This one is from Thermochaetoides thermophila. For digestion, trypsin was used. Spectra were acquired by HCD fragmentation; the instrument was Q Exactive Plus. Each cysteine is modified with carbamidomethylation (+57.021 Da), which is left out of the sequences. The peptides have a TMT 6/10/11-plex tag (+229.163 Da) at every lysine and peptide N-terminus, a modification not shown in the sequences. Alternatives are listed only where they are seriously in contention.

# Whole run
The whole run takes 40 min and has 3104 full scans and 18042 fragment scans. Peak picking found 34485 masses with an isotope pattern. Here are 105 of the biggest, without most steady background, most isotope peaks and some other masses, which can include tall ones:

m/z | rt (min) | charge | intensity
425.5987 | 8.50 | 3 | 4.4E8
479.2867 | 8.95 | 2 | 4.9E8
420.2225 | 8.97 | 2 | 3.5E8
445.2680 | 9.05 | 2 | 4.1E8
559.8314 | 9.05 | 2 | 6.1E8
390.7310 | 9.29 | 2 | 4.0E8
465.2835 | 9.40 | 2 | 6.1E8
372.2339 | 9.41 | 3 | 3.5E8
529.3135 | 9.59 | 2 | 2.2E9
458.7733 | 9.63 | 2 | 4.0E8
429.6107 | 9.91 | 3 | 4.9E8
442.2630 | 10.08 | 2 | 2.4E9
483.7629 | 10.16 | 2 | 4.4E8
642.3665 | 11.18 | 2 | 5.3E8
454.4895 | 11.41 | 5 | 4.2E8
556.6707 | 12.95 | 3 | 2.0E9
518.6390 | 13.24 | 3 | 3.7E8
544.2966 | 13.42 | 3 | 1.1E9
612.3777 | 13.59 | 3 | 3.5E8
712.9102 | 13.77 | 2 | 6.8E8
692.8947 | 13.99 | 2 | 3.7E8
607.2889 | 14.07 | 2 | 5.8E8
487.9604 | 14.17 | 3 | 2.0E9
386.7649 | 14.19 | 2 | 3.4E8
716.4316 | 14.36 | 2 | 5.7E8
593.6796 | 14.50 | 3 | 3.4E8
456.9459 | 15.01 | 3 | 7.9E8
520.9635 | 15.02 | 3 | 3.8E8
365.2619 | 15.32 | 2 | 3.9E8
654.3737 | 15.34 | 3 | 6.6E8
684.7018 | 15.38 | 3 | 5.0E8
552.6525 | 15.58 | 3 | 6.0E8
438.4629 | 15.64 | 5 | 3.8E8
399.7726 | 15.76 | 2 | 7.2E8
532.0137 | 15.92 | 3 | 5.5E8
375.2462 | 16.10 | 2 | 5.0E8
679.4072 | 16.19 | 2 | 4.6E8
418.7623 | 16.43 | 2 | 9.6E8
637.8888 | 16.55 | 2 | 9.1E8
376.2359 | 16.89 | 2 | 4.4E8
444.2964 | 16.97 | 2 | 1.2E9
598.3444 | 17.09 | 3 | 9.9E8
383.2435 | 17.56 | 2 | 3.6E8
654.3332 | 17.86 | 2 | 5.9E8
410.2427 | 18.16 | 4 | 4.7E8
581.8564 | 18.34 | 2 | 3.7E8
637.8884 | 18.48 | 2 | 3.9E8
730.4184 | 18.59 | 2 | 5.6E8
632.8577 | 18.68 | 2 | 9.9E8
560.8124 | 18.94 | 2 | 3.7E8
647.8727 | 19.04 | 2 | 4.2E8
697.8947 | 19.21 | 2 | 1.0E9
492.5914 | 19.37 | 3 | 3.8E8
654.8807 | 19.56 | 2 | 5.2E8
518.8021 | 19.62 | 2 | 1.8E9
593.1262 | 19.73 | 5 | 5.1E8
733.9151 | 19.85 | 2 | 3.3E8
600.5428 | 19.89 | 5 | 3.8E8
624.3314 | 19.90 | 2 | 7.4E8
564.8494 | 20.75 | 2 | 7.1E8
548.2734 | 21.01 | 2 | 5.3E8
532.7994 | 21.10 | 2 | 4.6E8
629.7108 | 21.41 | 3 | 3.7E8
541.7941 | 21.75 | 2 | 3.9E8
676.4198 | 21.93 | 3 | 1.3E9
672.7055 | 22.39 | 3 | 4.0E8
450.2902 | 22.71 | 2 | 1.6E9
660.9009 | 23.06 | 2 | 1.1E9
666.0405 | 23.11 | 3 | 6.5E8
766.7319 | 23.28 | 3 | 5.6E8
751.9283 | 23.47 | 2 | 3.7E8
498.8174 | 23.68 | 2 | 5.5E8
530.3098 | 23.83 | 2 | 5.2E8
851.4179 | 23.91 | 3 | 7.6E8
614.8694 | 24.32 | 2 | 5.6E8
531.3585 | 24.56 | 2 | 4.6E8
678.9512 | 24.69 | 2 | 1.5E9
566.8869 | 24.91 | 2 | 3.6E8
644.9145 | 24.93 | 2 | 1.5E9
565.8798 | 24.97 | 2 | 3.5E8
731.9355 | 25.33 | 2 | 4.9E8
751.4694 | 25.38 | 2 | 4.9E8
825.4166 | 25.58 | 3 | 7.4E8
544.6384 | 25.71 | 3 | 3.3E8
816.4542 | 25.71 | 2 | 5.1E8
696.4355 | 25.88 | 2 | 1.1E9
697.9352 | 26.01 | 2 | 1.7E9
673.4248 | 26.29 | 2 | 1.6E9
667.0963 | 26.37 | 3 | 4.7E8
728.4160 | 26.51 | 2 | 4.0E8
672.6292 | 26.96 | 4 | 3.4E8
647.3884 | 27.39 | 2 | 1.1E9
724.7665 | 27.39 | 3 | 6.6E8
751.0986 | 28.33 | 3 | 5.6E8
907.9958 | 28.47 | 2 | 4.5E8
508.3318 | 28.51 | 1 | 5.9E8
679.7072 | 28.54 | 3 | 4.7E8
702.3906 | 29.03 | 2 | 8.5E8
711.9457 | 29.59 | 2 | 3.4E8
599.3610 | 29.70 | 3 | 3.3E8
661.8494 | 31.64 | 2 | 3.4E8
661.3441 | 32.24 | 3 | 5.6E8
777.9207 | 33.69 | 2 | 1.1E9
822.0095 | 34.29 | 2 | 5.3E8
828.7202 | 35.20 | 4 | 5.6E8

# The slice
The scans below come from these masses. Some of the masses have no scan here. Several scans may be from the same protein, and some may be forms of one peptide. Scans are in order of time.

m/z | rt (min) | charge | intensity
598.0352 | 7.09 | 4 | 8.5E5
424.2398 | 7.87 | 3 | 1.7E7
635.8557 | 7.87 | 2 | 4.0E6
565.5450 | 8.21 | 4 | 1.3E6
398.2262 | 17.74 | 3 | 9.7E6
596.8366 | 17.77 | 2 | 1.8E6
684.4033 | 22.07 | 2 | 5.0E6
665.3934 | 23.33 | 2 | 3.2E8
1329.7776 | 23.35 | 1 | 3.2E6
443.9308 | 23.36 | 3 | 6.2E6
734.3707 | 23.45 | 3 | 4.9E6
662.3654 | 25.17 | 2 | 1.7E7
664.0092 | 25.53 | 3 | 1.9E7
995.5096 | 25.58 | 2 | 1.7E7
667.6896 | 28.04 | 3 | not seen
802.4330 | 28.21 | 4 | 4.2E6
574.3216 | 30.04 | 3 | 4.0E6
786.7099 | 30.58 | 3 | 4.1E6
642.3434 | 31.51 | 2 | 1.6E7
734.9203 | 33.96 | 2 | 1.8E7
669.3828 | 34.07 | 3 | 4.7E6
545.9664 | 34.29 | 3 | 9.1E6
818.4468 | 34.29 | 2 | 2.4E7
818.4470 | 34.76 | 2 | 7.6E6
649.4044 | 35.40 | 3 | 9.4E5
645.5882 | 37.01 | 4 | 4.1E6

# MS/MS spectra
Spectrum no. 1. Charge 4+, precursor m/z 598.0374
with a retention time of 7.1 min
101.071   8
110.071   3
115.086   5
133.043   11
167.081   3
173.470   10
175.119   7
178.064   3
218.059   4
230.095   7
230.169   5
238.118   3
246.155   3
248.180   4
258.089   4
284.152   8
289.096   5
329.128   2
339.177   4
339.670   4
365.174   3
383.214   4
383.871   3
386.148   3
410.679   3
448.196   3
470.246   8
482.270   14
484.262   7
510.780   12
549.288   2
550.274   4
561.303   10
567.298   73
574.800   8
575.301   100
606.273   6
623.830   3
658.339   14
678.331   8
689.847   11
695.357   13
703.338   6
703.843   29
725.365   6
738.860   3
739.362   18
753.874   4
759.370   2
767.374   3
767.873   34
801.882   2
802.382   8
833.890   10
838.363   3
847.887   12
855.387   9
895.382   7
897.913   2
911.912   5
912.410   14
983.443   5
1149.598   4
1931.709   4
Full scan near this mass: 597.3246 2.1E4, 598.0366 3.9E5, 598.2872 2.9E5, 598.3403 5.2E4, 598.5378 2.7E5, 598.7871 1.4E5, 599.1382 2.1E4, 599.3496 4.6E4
Candidate sequences:
  TCDKGEPCAGCQPSHAR [secure, 99%]
Source protein: C6 finger domain-containing protein (CTHT_0042290, G0SAH3, Chaetomium thermophilum)
Explained peaks: 175.119 = y1 | 246.155 = y2 | 383.214 = y3 | 470.246 = y4 | 567.298 = y5 | 284.152 = y5++ | 695.357 = y6 | 855.387 = y7 | 912.410 = y8 | 983.443 = y9 | 606.273 = b3 | 482.270 = b4++ | 510.780 = b5++ | 1149.598 = b6 | 575.301 = b6++ | 623.830 = b7++ | 703.843 = b8++ | 739.362 = b9++ | 767.873 = b10++ | 847.887 = b11++ | 911.912 = b12++ | 549.288 = y5-H2O | 550.274 = y5-NH3 | 678.331 = y6-NH3 | 339.177 = y6-H2O++ | 339.670 = y6-NH3++ | 838.363 = y7-NH3 | 895.382 = y8-NH3 | 448.196 = y8-NH3++ | 218.059 = internal GC | 230.095 = internal PC-CO | 258.089 = internal PC | 289.096 = internal CQ | 329.128 = internal PCA | 386.148 = internal CQP | 101.071 = immonium Q | 110.071 = immonium H | 133.043 = immonium C(cam) | 230.169 = cleaved tag

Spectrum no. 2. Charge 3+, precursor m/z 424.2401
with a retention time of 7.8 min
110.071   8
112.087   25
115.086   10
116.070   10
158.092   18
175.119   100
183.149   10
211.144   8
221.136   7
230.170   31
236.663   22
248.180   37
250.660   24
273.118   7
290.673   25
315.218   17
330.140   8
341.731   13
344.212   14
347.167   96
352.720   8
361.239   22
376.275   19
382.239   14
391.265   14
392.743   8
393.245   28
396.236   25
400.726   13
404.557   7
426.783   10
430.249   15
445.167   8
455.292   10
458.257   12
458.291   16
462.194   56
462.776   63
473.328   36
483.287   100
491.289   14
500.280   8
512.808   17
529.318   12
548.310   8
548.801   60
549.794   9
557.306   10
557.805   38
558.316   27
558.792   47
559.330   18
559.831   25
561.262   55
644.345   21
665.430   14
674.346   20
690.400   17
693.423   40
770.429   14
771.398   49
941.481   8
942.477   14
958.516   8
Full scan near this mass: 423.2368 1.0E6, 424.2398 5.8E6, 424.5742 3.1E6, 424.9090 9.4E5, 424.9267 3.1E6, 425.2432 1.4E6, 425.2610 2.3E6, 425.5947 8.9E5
Candidate sequences:
  NRPLVDGDR [secure, 99%]
Source protein: Fe2OG dioxygenase domain-containing protein (CTHT_0047190, G0S9U3, Chaetomium thermophilum)
Explained peaks: 175.119 = y1 | 347.167 = y3 | 462.194 = y4 | 561.262 = y5 | 674.346 = y6 | 771.398 = y7 | 344.212 = b1 | 250.660 = b2++ | 462.776 = b6++ | 491.289 = b7++ | 548.801 = b8++ | 158.092 = y1-NH3 | 273.118 = y2-NH3 | 330.140 = y3-NH3 | 445.167 = y4-NH3 | 483.287 = b2-NH3 | 290.673 = b3-NH3++ | 693.423 = b4-NH3 | 183.149 = internal PL-CO | 211.144 = internal PL | 112.087 = immonium R-NH3 | 230.170 = cleaved tag

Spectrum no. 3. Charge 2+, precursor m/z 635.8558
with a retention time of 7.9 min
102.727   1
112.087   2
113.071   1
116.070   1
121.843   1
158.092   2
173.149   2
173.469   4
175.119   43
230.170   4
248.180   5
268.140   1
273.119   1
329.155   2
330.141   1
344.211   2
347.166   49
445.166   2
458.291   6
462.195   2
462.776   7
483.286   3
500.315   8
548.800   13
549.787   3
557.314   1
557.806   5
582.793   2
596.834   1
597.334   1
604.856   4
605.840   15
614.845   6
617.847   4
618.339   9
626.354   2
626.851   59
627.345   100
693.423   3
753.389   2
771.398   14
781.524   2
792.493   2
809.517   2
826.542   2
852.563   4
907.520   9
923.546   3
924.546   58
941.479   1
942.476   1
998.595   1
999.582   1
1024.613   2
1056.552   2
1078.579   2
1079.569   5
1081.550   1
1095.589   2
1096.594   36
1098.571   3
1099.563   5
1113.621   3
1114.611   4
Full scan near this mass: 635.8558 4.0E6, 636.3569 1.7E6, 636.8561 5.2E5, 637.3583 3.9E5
The same neutral mass as scan 2, in a different charge state and at about the same time. Shared peaks include that scan's b1, b6++, b8++, y1, y3, y4 and y7.
Candidate sequences:
  NRPLVDGDR [secure, 99%]
Source protein: Fe2OG dioxygenase domain-containing protein (CTHT_0047190, G0S9U3, Chaetomium thermophilum)
Explained peaks: 175.119 = y1 | 347.166 = y3 | 462.195 = y4 | 771.398 = y7 | 344.211 = b1 | 500.315 = b2 | 809.517 = b5 | 924.546 = b6 | 462.776 = b6++ | 1096.594 = b8 | 548.800 = b8++ | 158.092 = y1-NH3 | 273.119 = y2-NH3 | 329.155 = y3-H2O | 330.141 = y3-NH3 | 445.166 = y4-NH3 | 753.389 = y7-H2O | 483.286 = b2-NH3 | 693.423 = b4-NH3 | 792.493 = b5-NH3 | 907.520 = b6-NH3 | 1078.579 = b8-H2O | 1079.569 = b8-NH3 | 781.524 = a5 | 626.851 = p-H2O++ | 627.345 = p-NH3++ | 112.087 = immonium R-NH3 | 230.170 = cleaved tag

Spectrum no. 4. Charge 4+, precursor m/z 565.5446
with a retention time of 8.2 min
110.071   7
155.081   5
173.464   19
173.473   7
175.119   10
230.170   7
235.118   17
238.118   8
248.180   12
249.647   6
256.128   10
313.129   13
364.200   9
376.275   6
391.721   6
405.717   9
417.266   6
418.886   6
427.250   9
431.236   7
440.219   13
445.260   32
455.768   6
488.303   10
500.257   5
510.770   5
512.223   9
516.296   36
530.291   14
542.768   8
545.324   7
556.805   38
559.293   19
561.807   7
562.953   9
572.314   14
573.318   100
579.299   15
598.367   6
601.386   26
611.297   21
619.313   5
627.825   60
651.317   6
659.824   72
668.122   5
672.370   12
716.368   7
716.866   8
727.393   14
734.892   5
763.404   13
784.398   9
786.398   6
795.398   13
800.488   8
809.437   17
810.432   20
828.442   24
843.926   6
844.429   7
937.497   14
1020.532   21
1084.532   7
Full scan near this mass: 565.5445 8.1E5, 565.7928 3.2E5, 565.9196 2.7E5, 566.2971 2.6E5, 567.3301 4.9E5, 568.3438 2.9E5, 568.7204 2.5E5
Candidate sequences:
  GGTAGPGTLPHM(ox)QHLQQQR [secure, 99%]
Source protein: Uncharacterized protein (CTHT_0010920, G0S0R0, Chaetomium thermophilum)
Explained peaks: 175.119 = y1 | 431.236 = y3 | 559.293 = y4 | 809.437 = y6 | 937.497 = y7 | 1084.532 = y8 | 542.768 = y8++ | 611.297 = y9++ | 659.824 = y10++ | 440.219 = y10+++ | 716.368 = y11++ | 795.398 = y13++ | 843.926 = y14++ | 562.953 = y14+++ | 445.260 = b3 | 516.296 = b4 | 573.318 = b5 | 727.393 = b7 | 828.442 = b8 | 1020.532 = y8-CH4SO | 510.770 = y8-CH4SO++ | 579.299 = y9-CH4SO++ | 627.825 = y10-CH4SO++ | 651.317 = y10-NH3++ | 763.404 = y13-CH4SO++ | 786.398 = y13-H2O++ | 427.250 = b3-H2O | 810.432 = b8-H2O | 716.866 = b13-H2O++ | 417.266 = a3 | 488.303 = a4 | 545.324 = a5 | 155.081 = internal GP | 235.118 = internal PH | 238.118 = internal PGT-H2O | 256.128 = internal PGT | 110.071 = immonium H | 230.170 = cleaved tag | 844.429 = y14++ isotope

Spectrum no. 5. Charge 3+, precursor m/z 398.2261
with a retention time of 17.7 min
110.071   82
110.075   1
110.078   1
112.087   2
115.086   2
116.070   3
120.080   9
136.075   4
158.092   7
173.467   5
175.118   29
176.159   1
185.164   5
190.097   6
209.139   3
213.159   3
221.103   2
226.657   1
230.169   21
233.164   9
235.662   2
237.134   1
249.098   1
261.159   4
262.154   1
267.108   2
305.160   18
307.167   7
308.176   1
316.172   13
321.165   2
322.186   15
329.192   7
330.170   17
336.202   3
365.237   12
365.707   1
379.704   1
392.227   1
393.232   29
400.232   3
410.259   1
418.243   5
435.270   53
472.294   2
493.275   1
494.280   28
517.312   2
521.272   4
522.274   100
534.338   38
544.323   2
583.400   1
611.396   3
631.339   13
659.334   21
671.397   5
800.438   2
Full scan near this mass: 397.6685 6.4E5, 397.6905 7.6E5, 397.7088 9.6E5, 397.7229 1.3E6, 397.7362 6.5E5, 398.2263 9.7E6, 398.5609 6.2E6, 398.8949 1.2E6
Candidate sequences:
  YEHVLFR [secure, 99%]
Source protein: Alpha-glucuronidase (aguA, G0S1X2, Chaetomium thermophilum)
Explained peaks: 175.118 = y1 | 322.186 = y2 | 435.270 = y3 | 534.338 = y4 | 671.397 = y5 | 336.202 = y5++ | 800.438 = y6 | 393.232 = b1 | 522.274 = b2 | 659.334 = b3 | 330.170 = b3++ | 379.704 = b4++ | 158.092 = y1-NH3 | 305.160 = y2-NH3 | 418.243 = y3-NH3 | 517.312 = y4-NH3 | 321.165 = b3-H2O++ | 365.237 = a1 | 494.280 = a2 | 631.339 = a3 | 185.164 = internal VL-CO | 209.139 = internal HV-CO | 213.159 = internal VL | 233.164 = internal LF-CO | 237.134 = internal HV | 249.098 = internal EH-H2O | 261.159 = internal LF | 267.108 = internal EH | 110.071 = immonium H | 112.087 = immonium R-NH3 | 120.080 = immonium F | 136.075 = immonium Y | 230.169 = cleaved tag

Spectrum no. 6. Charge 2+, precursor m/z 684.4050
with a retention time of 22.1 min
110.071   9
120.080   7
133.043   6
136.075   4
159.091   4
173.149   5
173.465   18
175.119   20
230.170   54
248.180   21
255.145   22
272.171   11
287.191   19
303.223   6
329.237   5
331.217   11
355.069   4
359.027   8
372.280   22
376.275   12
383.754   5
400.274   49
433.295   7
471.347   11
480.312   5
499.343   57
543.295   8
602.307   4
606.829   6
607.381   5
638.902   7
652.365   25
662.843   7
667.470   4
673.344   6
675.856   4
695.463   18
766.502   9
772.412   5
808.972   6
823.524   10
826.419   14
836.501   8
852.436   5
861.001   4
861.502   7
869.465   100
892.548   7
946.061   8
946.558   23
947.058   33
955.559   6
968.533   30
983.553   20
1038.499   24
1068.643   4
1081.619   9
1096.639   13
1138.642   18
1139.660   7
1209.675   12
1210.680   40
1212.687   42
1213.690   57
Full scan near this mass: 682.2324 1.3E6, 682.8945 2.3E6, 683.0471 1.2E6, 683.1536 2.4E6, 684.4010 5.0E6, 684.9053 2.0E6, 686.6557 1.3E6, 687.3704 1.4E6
Candidate sequences:
  GIVPVAGCLPR [secure, 99%]
Source protein: Enoyl-CoA hydratase-like protein (CTHT_0039750, G0S4D1, Chaetomium thermophilum)
Explained peaks: 175.119 = y1 | 272.171 = y2 | 602.307 = y5 | 673.344 = y6 | 772.412 = y7 | 869.465 = y8 | 968.533 = y9 | 1081.619 = y10 | 287.191 = b1 | 400.274 = b2 | 499.343 = b3 | 695.463 = b5 | 766.502 = b6 | 823.524 = b7 | 983.553 = b8 | 1096.639 = b9 | 255.145 = y2-NH3 | 852.436 = y8-NH3 | 372.280 = a2 | 471.347 = a3 | 667.470 = a5 | 955.559 = a8 | 1068.643 = a9 | 133.043 = immonium C(cam) | 230.170 = cleaved tag

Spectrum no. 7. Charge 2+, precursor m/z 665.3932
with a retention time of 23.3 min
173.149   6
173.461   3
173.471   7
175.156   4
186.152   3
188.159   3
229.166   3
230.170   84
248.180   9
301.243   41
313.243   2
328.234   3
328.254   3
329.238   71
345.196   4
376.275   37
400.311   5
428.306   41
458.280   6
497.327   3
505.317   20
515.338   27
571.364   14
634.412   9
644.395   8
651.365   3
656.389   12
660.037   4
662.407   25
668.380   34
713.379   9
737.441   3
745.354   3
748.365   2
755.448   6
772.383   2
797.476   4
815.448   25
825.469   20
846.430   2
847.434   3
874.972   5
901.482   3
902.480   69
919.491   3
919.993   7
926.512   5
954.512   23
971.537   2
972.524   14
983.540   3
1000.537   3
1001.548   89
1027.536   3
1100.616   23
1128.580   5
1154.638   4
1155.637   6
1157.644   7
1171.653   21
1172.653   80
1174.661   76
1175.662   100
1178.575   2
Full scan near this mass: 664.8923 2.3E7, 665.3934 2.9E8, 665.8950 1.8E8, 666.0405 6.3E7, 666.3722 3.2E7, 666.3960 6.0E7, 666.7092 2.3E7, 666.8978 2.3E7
Candidate sequences:
  VVSFYEK [secure, 99%]
Source protein: ATP synthase f chain-like protein (CTHT_0039330, G0S3Y6, Chaetomium thermophilum)
Explained peaks: 376.275 = y1 | 505.317 = y2 | 668.380 = y3 | 815.448 = y4 | 902.480 = y5 | 1001.548 = y6 | 329.238 = b1 | 428.306 = b2 | 515.338 = b3 | 662.407 = b4 | 825.469 = b5 | 954.512 = b6 | 983.540 = y6-H2O | 497.327 = b3-H2O | 644.395 = b4-H2O | 301.243 = a1 | 400.311 = a2 | 634.412 = a4 | 797.476 = a5 | 926.512 = a6 | 656.389 = p-H2O++ | 230.170 = cleaved tag

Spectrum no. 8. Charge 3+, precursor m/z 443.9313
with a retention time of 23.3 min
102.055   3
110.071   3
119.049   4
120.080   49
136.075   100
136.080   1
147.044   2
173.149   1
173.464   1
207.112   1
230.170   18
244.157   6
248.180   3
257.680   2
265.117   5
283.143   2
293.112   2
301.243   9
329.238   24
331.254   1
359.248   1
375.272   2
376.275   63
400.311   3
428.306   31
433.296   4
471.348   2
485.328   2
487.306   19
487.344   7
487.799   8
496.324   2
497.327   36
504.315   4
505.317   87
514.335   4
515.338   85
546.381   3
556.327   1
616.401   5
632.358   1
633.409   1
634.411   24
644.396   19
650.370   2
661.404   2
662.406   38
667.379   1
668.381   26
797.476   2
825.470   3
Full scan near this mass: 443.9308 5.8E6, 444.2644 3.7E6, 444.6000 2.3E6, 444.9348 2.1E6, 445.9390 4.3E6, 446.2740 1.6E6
Same neutral mass as scan 7, in a different charge state and at about the same time. The peaks in common include that scan's b1, b2, b3, b4, b5, y1, y2 and y3.
Candidate sequences:
  VVSFYEK [probable, 95%]
Source protein: ATP synthase f chain-like protein (CTHT_0039330, G0S3Y6, Chaetomium thermophilum)
Explained peaks: 376.275 = y1 | 505.317 = y2 | 668.381 = y3 | 329.238 = b1 | 428.306 = b2 | 515.338 = b3 | 662.406 = b4 | 825.470 = b5 | 359.248 = y1-NH3 | 487.306 = y2-H2O | 244.157 = y2-H2O++ | 650.370 = y3-H2O | 497.327 = b3-H2O | 644.396 = b4-H2O | 301.243 = a1 | 400.311 = a2 | 487.344 = a3 | 634.411 = a4 | 797.476 = a5 | 265.117 = internal YE-CO | 293.112 = internal YE | 102.055 = immonium E | 120.080 = immonium F | 136.075 = immonium Y | 230.170 = cleaved tag

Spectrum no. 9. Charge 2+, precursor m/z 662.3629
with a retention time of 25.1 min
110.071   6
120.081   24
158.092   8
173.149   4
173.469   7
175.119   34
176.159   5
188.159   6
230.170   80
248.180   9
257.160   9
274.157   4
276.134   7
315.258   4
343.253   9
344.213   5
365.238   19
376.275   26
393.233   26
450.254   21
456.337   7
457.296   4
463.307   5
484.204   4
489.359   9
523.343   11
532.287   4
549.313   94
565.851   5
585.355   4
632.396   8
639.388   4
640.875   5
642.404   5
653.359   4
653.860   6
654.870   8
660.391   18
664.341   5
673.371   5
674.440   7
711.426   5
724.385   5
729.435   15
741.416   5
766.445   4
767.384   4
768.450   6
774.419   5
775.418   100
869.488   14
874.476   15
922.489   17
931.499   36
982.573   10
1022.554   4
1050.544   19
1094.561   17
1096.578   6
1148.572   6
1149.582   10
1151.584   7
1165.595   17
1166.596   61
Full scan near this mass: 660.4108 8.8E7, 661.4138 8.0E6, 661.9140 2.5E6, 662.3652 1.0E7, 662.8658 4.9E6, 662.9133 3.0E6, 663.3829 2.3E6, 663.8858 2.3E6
Candidate sequences:
  YGPIDFQVR [secure, 99%]
Source protein: Alpha-glucuronidase (aguA, G0S1X2, Chaetomium thermophilum)
Explained peaks: 175.119 = y1 | 549.313 = y4 | 664.341 = y5 | 874.476 = y7 | 931.499 = y8 | 393.233 = b1 | 450.254 = b2 | 660.391 = b4 | 775.418 = b5 | 922.489 = b6 | 1050.544 = b7 | 158.092 = y1-NH3 | 257.160 = y2-NH3 | 532.287 = y4-NH3 | 365.238 = a1 | 632.396 = a4 | 1022.554 = a7 | 653.359 = p-H2O++ | 276.134 = internal FQ | 120.081 = immonium F | 230.170 = cleaved tag | 653.860 = p-H2O++ isotope

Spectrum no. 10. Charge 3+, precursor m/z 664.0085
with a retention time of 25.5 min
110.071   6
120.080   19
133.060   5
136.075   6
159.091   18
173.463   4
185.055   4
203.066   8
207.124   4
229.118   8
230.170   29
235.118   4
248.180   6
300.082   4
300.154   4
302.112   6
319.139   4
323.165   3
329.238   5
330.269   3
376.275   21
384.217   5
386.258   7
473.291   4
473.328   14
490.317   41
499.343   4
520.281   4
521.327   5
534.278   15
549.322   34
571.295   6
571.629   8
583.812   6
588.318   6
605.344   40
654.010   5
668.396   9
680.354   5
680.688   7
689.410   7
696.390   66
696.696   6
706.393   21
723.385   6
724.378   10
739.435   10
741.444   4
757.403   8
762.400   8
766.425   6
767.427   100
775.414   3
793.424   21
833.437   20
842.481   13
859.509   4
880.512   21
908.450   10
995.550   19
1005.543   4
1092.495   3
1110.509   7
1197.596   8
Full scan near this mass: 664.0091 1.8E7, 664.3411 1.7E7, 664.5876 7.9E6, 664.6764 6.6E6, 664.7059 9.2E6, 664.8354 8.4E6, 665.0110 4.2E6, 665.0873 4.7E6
Candidate sequences:
  VGYFALDSDSTDNK [secure, 99%]
Source protein: glutamine--tRNA ligase (CTHT_0030930, G0S470, Chaetomium thermophilum)
Explained peaks: 376.275 = y1 | 490.317 = y2 | 605.344 = y3 | 706.393 = y4 | 793.424 = y5 | 908.450 = y6 | 1110.509 = y8 | 329.238 = b1 | 386.258 = b2 | 549.322 = b3 | 696.390 = b4 | 767.427 = b5 | 880.512 = b6 | 1197.596 = b9 | 473.291 = y2-NH3 | 588.318 = y3-NH3 | 775.414 = y5-H2O | 1092.495 = y8-H2O | 521.327 = a3 | 668.396 = a4 | 739.435 = a5 | 185.055 = internal DS-H2O | 203.066 = internal DS | 229.118 = internal LD | 300.154 = internal ALD | 120.080 = immonium F | 136.075 = immonium Y | 230.170 = cleaved tag

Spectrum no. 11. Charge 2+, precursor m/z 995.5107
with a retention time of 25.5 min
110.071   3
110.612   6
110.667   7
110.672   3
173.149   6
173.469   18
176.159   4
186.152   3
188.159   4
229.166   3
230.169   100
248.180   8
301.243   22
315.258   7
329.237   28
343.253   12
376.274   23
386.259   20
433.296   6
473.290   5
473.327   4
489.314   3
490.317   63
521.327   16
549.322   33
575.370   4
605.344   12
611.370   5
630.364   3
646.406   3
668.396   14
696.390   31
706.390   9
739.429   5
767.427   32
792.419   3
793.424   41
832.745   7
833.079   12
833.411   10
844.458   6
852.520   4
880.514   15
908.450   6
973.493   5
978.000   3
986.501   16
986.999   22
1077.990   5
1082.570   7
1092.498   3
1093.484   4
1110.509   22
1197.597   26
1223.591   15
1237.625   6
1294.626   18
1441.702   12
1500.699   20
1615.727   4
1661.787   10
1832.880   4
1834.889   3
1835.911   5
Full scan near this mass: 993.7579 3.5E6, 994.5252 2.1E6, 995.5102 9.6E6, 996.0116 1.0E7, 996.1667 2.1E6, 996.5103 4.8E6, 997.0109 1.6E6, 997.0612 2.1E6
Same neutral mass as scan 10, at another charge and at about the same time. Shared peaks include that scan's b9, y1, y2, y3, y4, y5, y6 and y8.
Candidate sequences:
  VGYFALDSDSTDNK [secure, 99%]
Source protein: glutamine--tRNA ligase (CTHT_0030930, G0S470, Chaetomium thermophilum)
Explained peaks: 376.274 = y1 | 490.317 = y2 | 605.344 = y3 | 706.390 = y4 | 793.424 = y5 | 908.450 = y6 | 1110.509 = y8 | 1223.591 = y9 | 1294.626 = y10 | 1441.702 = y11 | 1661.787 = y13 | 329.237 = b1 | 386.259 = b2 | 549.322 = b3 | 696.390 = b4 | 767.427 = b5 | 880.514 = b6 | 1082.570 = b8 | 1197.597 = b9 | 1500.699 = b12 | 473.290 = y2-NH3 | 1092.498 = y8-H2O | 1093.484 = y8-NH3 | 301.243 = a1 | 521.327 = a3 | 668.396 = a4 | 739.429 = a5 | 852.520 = a6 | 986.501 = p-H2O++ | 986.999 = p-NH3++ | 230.169 = cleaved tag

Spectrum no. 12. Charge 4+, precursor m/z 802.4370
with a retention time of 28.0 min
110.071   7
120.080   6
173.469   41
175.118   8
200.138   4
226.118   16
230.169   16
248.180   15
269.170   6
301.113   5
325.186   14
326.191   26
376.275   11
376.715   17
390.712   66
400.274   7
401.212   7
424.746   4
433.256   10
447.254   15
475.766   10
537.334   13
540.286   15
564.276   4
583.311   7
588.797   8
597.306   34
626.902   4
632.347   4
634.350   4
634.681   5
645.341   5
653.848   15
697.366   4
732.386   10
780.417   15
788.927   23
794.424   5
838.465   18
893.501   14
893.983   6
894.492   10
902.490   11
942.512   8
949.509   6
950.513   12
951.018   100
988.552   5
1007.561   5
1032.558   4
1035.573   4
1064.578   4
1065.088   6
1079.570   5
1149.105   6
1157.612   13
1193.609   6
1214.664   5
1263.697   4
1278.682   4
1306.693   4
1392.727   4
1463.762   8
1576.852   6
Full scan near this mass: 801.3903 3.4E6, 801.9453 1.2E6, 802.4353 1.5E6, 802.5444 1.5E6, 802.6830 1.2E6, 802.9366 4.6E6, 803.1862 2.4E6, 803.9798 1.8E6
Candidate sequences:
  AVHNEIGENLPQVIAEEVNKYPER [secure, 99%]
Source protein: Vacuolar protein sorting-associated protein 74 (CTHT_0017380, G0S2I8, Chaetomium thermophilum)
Explained peaks: 175.118 = y1 | 401.212 = y3 | 564.276 = y4 | 1035.573 = y6 | 632.347 = y8++ | 1392.727 = y9 | 1463.762 = y10 | 732.386 = y10++ | 1576.852 = y11 | 788.927 = y11++ | 838.465 = y12++ | 902.490 = y13++ | 951.018 = y14++ | 634.350 = y14+++ | 1007.561 = y15++ | 1064.578 = y16++ | 1157.612 = y18++ | 1278.682 = y20++ | 400.274 = b2 | 537.334 = b3 | 269.170 = b3++ | 326.191 = b4++ | 780.417 = b5 | 390.712 = b5++ | 893.501 = b6 | 447.254 = b6++ | 475.766 = b7++ | 1079.570 = b8 | 540.286 = b8++ | 1193.609 = b9 | 597.306 = b9++ | 1306.693 = b10 | 653.848 = b10++ | 893.983 = y13-NH3++ | 942.512 = y14-NH3++ | 1149.105 = y18-NH3++ | 588.797 = b9-NH3++ | 645.341 = b10-NH3++ | 226.118 = internal PQ | 301.113 = internal GEN | 325.186 = internal NLP | 110.071 = immonium H | 230.169 = cleaved tag | 634.681 = y14+++ isotope | 894.492 = y13-NH3++ isotope | 1065.088 = y16++ isotope

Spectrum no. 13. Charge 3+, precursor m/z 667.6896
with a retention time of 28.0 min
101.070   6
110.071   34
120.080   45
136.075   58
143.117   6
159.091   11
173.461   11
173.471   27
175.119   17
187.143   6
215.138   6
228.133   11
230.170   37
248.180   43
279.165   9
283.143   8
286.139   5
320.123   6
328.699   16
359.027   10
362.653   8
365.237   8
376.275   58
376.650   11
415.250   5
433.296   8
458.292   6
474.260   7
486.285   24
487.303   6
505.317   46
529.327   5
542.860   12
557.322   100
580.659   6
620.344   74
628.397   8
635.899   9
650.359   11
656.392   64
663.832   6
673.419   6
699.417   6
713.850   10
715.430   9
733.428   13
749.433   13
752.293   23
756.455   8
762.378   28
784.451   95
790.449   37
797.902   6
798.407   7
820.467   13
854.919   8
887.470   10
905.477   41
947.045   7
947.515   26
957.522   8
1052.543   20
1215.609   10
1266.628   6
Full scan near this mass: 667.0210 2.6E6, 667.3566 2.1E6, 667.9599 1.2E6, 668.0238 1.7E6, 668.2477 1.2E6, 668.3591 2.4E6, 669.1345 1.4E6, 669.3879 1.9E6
Candidate sequences:
  ANAAVQYFDGLDEK as its M+2 isotope [secure, 99%]
Source protein: Alpha-glucuronidase (aguA, G0S1X2, Chaetomium thermophilum)
Explained peaks: 376.275 = y1 | 505.317 = y2 | 620.344 = y3 | 733.428 = y4 | 790.449 = y5 | 905.477 = y6 | 1052.543 = y7 | 1215.609 = y8 | 415.250 = b2 | 486.285 = b3 | 557.322 = b4 | 656.392 = b5 | 784.451 = b6 | 947.515 = b7 | 1266.628 = b10 | 487.303 = y2-H2O | 887.470 = y6-H2O | 458.292 = a3 | 529.327 = a4 | 628.397 = a5 | 756.455 = a6 | 228.133 = internal VQ | 286.139 = internal DGL | 320.123 = internal FDG | 101.070 = immonium Q | 120.080 = immonium F | 136.075 = immonium Y | 230.170 = cleaved tag

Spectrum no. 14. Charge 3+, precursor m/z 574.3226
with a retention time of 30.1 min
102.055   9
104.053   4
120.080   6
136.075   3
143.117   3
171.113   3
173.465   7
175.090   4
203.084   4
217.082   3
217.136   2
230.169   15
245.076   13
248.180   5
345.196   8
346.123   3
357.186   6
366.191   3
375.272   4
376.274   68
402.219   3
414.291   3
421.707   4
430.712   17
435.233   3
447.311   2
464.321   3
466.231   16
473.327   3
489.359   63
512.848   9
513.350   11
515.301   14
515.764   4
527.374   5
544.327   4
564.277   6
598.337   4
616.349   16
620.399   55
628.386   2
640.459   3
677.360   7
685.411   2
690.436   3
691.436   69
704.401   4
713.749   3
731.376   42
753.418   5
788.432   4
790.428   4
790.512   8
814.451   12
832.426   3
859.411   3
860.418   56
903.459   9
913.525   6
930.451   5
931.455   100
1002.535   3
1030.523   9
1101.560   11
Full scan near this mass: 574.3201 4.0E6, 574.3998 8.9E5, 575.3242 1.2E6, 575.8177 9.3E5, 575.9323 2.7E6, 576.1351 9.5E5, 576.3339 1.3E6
Candidate sequences:
  N(deam)GLTDEAVAMLK [secure, 99%]
Source protein: Fe2OG dioxygenase domain-containing protein (CTHT_0047190, G0S9U3, Chaetomium thermophilum)
Explained peaks: 376.274 = y1 | 489.359 = y2 | 620.399 = y3 | 691.436 = y4 | 345.196 = b1 | 402.219 = b2 | 515.301 = b3 | 616.349 = b4 | 731.376 = b5 | 860.418 = b6 | 931.455 = b7 | 1030.523 = b8 | 1101.560 = b9 | 598.337 = b4-H2O | 832.426 = a6 | 903.459 = a7 | 1002.535 = a8 | 143.117 = internal GL-CO | 171.113 = internal GL | 175.090 = internal AM-CO | 203.084 = internal AM | 217.082 = internal TD | 245.076 = internal DE | 346.123 = internal TDE | 102.055 = immonium E | 104.053 = immonium M | 230.169 = cleaved tag

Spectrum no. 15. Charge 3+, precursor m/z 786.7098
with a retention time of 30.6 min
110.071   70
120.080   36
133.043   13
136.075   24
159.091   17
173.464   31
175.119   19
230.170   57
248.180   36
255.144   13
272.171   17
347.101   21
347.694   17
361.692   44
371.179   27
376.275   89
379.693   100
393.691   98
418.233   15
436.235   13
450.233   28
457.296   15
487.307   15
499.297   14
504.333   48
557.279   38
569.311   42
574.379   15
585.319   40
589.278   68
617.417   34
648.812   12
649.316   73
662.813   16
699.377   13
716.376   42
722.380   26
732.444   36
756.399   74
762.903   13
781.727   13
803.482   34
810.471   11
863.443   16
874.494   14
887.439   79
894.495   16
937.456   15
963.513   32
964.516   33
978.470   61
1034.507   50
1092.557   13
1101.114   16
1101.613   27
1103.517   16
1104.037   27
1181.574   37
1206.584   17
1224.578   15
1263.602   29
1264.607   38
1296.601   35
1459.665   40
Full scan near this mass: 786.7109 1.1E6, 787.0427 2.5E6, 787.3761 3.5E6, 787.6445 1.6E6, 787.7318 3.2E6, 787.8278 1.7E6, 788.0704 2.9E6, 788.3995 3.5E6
Candidate sequences:
  M(ox)TGNHIYDFFMGAELNPR [secure, 99%]
Source protein: Delta(24(24(1)))-sterol reductase (CTHT_0066940, G0SGN2, Chaetomium thermophilum)
Explained peaks: 175.119 = y1 | 272.171 = y2 | 499.297 = y4 | 699.377 = y6 | 756.399 = y7 | 887.439 = y8 | 1034.507 = y9 | 1181.574 = y10 | 1296.601 = y11 | 1459.665 = y12 | 649.316 = b4 | 393.691 = b5++ | 450.233 = b6++ | 589.278 = b8++ | 662.813 = b9++ | 255.144 = y2-NH3 | 585.319 = b4-CH4SO | 722.380 = b5-CH4SO | 110.071 = immonium H | 120.080 = immonium F | 136.075 = immonium Y | 230.170 = cleaved tag

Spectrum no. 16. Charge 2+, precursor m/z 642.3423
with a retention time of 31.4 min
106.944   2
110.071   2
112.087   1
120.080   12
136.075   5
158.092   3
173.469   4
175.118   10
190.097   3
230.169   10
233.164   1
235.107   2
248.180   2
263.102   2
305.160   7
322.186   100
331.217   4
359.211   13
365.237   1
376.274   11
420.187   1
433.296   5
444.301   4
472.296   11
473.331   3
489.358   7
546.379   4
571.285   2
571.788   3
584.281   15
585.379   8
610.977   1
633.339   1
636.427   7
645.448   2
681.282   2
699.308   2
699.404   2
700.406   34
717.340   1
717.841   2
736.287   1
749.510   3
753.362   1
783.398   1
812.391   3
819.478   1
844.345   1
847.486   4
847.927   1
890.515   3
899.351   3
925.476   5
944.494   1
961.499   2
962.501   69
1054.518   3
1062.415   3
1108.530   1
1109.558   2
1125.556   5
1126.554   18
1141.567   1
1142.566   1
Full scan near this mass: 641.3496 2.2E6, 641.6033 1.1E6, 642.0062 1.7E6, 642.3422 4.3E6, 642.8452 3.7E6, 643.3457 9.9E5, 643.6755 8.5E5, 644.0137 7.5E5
Candidate sequences:
  EILDFDFR [secure, 99%]
Source protein: Alpha-glucuronidase (aguA, G0S1X2, Chaetomium thermophilum)
Explained peaks: 175.118 = y1 | 322.186 = y2 | 584.281 = y4 | 699.308 = y5 | 812.391 = y6 | 925.476 = y7 | 359.211 = b1 | 472.296 = b2 | 585.379 = b3 | 700.406 = b4 | 962.501 = b6 | 158.092 = y1-NH3 | 305.160 = y2-NH3 | 420.187 = y3-NH3 | 944.494 = b6-H2O | 331.217 = a1 | 444.301 = a2 | 633.339 = p-H2O++ | 235.107 = internal DF-CO | 263.102 = internal DF | 112.087 = immonium R-NH3 | 120.080 = immonium F | 230.169 = cleaved tag

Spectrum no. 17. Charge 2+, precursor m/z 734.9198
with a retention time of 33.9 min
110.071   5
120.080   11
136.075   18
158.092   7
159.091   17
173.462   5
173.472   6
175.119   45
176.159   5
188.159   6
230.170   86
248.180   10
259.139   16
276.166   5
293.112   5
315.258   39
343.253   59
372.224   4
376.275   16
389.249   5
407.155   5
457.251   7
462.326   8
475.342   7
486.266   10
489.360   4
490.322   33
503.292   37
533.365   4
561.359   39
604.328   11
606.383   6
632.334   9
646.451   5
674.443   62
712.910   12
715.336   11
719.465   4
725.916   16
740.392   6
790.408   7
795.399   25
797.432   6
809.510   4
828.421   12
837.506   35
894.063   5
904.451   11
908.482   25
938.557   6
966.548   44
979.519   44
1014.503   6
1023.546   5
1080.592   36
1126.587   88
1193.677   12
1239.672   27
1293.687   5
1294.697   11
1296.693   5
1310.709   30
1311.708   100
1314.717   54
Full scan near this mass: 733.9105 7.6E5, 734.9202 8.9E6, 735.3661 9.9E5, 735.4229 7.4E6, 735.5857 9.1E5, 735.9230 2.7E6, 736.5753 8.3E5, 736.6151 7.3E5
Candidate sequences:
  LFALYENLTR [secure, 99%]
Source protein: CRAL-TRIO domain-containing protein (CTHT_0037480, G0S7Y8, Chaetomium thermophilum)
Explained peaks: 175.119 = y1 | 276.166 = y2 | 389.249 = y3 | 503.292 = y4 | 632.334 = y5 | 795.399 = y6 | 908.482 = y7 | 979.519 = y8 | 1126.587 = y9 | 343.253 = b1 | 490.322 = b2 | 561.359 = b3 | 674.443 = b4 | 837.506 = b5 | 966.548 = b6 | 1080.592 = b7 | 1193.677 = b8 | 158.092 = y1-NH3 | 259.139 = y2-NH3 | 372.224 = y3-NH3 | 486.266 = y4-NH3 | 315.258 = a1 | 462.326 = a2 | 533.365 = a3 | 646.451 = a4 | 809.510 = a5 | 938.557 = a6 | 725.916 = p-H2O++ | 293.112 = internal YE | 407.155 = internal YEN | 120.080 = immonium F | 136.075 = immonium Y | 230.170 = cleaved tag
Likely also present: TSWWNVNAWIEEGPQR (3+, m/z 734.70): 457.251 = y4 | 604.328 = b3 | 715.336 = y6 | 790.408 = b4 | 828.421 = y7 | 904.451 = b5 | 1014.503 = y8

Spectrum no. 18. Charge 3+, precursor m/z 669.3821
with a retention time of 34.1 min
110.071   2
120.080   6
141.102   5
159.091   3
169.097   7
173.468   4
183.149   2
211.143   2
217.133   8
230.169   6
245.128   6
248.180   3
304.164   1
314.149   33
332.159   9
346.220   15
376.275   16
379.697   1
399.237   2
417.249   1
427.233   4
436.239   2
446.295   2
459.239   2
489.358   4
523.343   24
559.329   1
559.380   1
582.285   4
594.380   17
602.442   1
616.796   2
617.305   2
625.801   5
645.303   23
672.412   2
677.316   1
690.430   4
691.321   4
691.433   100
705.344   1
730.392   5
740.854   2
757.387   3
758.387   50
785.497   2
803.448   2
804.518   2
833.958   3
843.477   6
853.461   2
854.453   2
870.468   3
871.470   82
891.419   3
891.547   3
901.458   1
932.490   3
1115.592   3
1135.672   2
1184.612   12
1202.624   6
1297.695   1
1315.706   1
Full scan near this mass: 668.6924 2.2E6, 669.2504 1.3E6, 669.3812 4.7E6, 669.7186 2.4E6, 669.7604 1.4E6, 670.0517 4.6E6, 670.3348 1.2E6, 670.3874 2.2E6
Candidate sequences:
  DNGEILPFSIPAFK [secure, 99%]
Source protein: V-type proton ATPase subunit C (CTHT_0059350, G0SEQ7, Chaetomium thermophilum)
Explained peaks: 376.275 = y1 | 523.343 = y2 | 594.380 = y3 | 691.433 = y4 | 346.220 = y4++ | 804.518 = y5 | 891.547 = y6 | 1135.672 = y8 | 459.239 = b2 | 645.303 = b4 | 758.387 = b5 | 871.470 = b6 | 1115.592 = b8 | 1202.624 = b9 | 1315.706 = b10 | 559.329 = y8-H2O++ | 672.412 = y10-H2O++ | 853.461 = b6-H2O | 1184.612 = b9-H2O | 1297.695 = b10-H2O | 617.305 = a4 | 730.392 = a5 | 843.477 = a6 | 141.102 = internal PA-CO | 169.097 = internal PA | 183.149 = internal LP-CO | 211.143 = internal LP | 217.133 = internal PF-CO | 245.128 = internal PF | 314.149 = internal PFS-H2O | 332.159 = internal PFS | 120.080 = immonium F | 230.169 = cleaved tag

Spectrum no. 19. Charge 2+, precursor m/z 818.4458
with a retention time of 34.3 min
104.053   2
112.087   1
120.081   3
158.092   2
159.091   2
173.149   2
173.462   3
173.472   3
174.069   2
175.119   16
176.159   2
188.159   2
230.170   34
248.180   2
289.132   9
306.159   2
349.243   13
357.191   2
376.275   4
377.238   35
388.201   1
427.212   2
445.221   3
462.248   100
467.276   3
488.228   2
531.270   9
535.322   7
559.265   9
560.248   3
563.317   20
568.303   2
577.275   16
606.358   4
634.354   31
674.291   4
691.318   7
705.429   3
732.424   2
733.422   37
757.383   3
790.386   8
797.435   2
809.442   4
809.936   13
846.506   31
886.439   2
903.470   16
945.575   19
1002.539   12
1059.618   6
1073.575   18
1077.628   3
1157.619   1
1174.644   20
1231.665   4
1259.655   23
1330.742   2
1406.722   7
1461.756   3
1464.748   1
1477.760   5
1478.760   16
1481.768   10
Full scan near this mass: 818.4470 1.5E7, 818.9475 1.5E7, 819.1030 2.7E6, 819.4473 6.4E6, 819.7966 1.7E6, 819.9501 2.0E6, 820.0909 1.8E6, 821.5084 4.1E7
Candidate sequences:
  FWAVLVNN(deam)GVMR [secure, 99%]
Source protein: GMP synthase [glutamine-hydrolyzing] (CTHT_0036600, G0S7K1, Chaetomium thermophilum)
Explained peaks: 175.119 = y1 | 306.159 = y2 | 462.248 = y4 | 577.275 = y5 | 691.318 = y6 | 790.386 = y7 | 903.470 = y8 | 1002.539 = y9 | 1073.575 = y10 | 1259.655 = y11 | 377.238 = b1 | 563.317 = b2 | 634.354 = b3 | 733.422 = b4 | 846.506 = b5 | 945.575 = b6 | 1059.618 = b7 | 1174.644 = b8 | 1231.665 = b9 | 1330.742 = b10 | 158.092 = y1-NH3 | 289.132 = y2-NH3 | 388.201 = y3-NH3 | 445.221 = y4-NH3 | 560.248 = y5-NH3 | 674.291 = y6-NH3 | 886.439 = y8-NH3 | 1157.619 = b8-NH3 | 349.243 = a1 | 535.322 = a2 | 606.358 = a3 | 705.429 = a4 | 809.442 = p-H2O++ | 809.936 = p-NH3++ | 357.191 = internal WAV | 104.053 = immonium M | 112.087 = immonium R-NH3 | 120.081 = immonium F | 159.091 = immonium W | 230.170 = cleaved tag

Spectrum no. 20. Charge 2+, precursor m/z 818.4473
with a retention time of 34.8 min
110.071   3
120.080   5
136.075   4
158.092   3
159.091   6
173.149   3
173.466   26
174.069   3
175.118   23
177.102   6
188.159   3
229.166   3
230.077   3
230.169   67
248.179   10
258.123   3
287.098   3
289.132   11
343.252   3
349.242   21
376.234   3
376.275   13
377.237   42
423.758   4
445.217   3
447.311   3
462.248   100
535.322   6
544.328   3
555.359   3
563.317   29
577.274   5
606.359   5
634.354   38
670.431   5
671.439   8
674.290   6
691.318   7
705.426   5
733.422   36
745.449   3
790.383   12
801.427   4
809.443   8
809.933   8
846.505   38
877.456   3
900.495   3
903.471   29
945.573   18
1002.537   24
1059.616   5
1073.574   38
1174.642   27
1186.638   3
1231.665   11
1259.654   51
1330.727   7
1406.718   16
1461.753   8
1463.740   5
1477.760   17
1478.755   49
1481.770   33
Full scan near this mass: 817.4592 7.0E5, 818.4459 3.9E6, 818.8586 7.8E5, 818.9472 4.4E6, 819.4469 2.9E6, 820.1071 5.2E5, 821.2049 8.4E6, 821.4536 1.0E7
The same precursor as scan 19. The peaks in common include that scan's y4, y5, y6, y7, y8, y9, y10 and y11.
Candidate sequences:
  FWAVLVNN(deam)GVMR [secure, 99%]
Source protein: GMP synthase [glutamine-hydrolyzing] (CTHT_0036600, G0S7K1, Chaetomium thermophilum)
Explained peaks: 175.118 = y1 | 462.248 = y4 | 577.274 = y5 | 691.318 = y6 | 790.383 = y7 | 903.471 = y8 | 1002.537 = y9 | 1073.574 = y10 | 1259.654 = y11 | 377.237 = b1 | 563.317 = b2 | 634.354 = b3 | 733.422 = b4 | 846.505 = b5 | 945.573 = b6 | 1059.616 = b7 | 1174.642 = b8 | 1231.665 = b9 | 1330.727 = b10 | 158.092 = y1-NH3 | 289.132 = y2-NH3 | 445.217 = y4-NH3 | 674.290 = y6-NH3 | 349.242 = a1 | 535.322 = a2 | 606.359 = a3 | 705.426 = a4 | 809.443 = p-H2O++ | 809.933 = p-NH3++ | 230.077 = internal NN(deam) | 258.123 = internal WA | 287.098 = internal NN(deam)G | 120.080 = immonium F | 159.091 = immonium W | 230.169 = cleaved tag

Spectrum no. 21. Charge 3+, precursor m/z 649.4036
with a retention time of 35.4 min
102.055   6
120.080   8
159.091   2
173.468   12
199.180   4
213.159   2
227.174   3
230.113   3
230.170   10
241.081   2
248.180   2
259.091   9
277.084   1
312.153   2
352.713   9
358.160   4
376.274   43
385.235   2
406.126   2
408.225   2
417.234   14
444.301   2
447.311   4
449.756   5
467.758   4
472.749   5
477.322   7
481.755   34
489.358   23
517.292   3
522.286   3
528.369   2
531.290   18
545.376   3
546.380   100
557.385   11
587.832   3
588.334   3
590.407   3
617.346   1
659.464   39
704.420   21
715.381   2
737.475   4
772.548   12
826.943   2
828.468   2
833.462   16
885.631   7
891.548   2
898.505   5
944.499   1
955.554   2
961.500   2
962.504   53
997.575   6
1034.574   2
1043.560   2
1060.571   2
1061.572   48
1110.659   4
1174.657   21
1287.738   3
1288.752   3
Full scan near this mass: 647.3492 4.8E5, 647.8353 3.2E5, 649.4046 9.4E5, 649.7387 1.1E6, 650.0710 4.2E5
Candidate sequences:
  LTLM(ox)EEVLLLGLK [secure, 99%]
Source protein: Vacuolar protein sorting-associated protein 74 (CTHT_0017380, G0S2I8, Chaetomium thermophilum)
Explained peaks: 376.274 = y1 | 489.358 = y2 | 546.380 = y3 | 659.464 = y4 | 772.548 = y5 | 885.631 = y6 | 444.301 = b2 | 557.385 = b3 | 704.420 = b4 | 833.462 = b5 | 962.504 = b6 | 1061.572 = b7 | 1174.657 = b8 | 1287.738 = b9 | 528.369 = y3-H2O | 898.505 = b6-CH4SO | 944.499 = b6-H2O | 997.575 = b7-CH4SO | 1043.560 = b7-H2O | 1110.659 = b8-CH4SO | 199.180 = internal LL-CO | 213.159 = internal VL | 227.174 = internal LL | 241.081 = internal EE-H2O | 259.091 = internal EE | 277.084 = internal M(ox)E | 358.160 = internal EEV | 406.126 = internal M(ox)EE | 102.055 = immonium E | 230.170 = cleaved tag | 1288.752 = b9 isotope

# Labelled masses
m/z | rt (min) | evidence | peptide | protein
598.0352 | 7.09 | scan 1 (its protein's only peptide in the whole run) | TCDKGEPCAGCQPSHAR | C6 finger domain-containing protein (G0SAH3) (rests on one peptide)
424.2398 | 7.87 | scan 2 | NRPLVDGDR | Fe2OG dioxygenase domain-containing protein (G0S9U3)
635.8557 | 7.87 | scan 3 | NRPLVDGDR | Fe2OG dioxygenase domain-containing protein (G0S9U3)
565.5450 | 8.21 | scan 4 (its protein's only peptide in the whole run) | GGTAGPGTLPHM(ox)QHLQQQR | Uncharacterized protein (G0S0R0) (rests on one peptide)
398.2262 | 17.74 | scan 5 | YEHVLFR | aguA
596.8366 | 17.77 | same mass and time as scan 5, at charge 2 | YEHVLFR | aguA
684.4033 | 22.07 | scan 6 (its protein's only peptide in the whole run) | GIVPVAGCLPR | Enoyl-CoA hydratase-like protein (G0S4D1) (rests on one peptide)
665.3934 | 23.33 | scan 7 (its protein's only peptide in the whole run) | VVSFYEK | ATP synthase f chain-like protein (G0S3Y6) (rests on one peptide)
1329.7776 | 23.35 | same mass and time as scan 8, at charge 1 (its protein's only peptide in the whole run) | VVSFYEK | ATP synthase f chain-like protein (G0S3Y6) (rests on one peptide)
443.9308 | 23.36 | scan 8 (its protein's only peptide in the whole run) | VVSFYEK | ATP synthase f chain-like protein (G0S3Y6) (rests on one peptide)
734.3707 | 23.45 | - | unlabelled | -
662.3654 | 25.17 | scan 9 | YGPIDFQVR | aguA
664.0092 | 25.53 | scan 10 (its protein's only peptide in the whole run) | VGYFALDSDSTDNK | glutamine--tRNA ligase (G0S470) (rests on one peptide)
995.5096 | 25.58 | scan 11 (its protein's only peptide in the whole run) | VGYFALDSDSTDNK | glutamine--tRNA ligase (G0S470) (rests on one peptide)
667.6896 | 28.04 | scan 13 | ANAAVQYFDGLDEK as its M+2 isotope | aguA
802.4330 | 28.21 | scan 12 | AVHNEIGENLPQVIAEEVNKYPER | Vacuolar protein sorting-associated protein 74 (G0S2I8)
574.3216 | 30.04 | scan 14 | N(deam)GLTDEAVAMLK | Fe2OG dioxygenase domain-containing protein (G0S9U3)
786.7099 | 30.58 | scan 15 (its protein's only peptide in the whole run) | M(ox)TGNHIYDFFMGAELNPR | Delta(24(24(1)))-sterol reductase (G0SGN2) (rests on one peptide)
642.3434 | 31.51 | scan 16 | EILDFDFR | aguA
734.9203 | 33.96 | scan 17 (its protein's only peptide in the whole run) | LFALYENLTR | CRAL-TRIO domain-containing protein (G0S7Y8) (rests on one peptide)
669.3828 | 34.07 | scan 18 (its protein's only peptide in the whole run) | DNGEILPFSIPAFK | V-type proton ATPase subunit C (G0SEQ7) (rests on one peptide)
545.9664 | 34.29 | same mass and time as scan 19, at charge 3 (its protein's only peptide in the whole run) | FWAVLVNN(deam)GVMR | GMP synthase [glutamine-hydrolyzing] (G0S7K1) (rests on one peptide)
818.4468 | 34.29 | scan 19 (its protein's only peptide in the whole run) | FWAVLVNN(deam)GVMR | GMP synthase [glutamine-hydrolyzing] (G0S7K1) (rests on one peptide)
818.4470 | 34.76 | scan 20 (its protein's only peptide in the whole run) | FWAVLVNN(deam)GVMR | GMP synthase [glutamine-hydrolyzing] (G0S7K1) (rests on one peptide)
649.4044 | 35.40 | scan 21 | LTLM(ox)EEVLLLGLK | Vacuolar protein sorting-associated protein 74 (G0S2I8)
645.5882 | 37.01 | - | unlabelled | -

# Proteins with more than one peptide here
- Scans 2, 3 and 14: 2 peptides of Fe2OG dioxygenase domain-containing protein (CTHT_0047190, G0S9U3, Chaetomium thermophilum). These scans cover residues 74-82 and 821-832 of its 1061 residues.
- Scans 5, 9, 13 and 16: 4 peptides of Alpha-glucuronidase (aguA, G0S1X2, Chaetomium thermophilum). These scans cover residues 361-374, 385-393, 434-441 and 666-672 of its 852 residues.
- Scans 12 and 21: 2 peptides of Vacuolar protein sorting-associated protein 74 (CTHT_0017380, G0S2I8, Chaetomium thermophilum). These scans cover residues 73-85 and 306-329 of its 350 residues.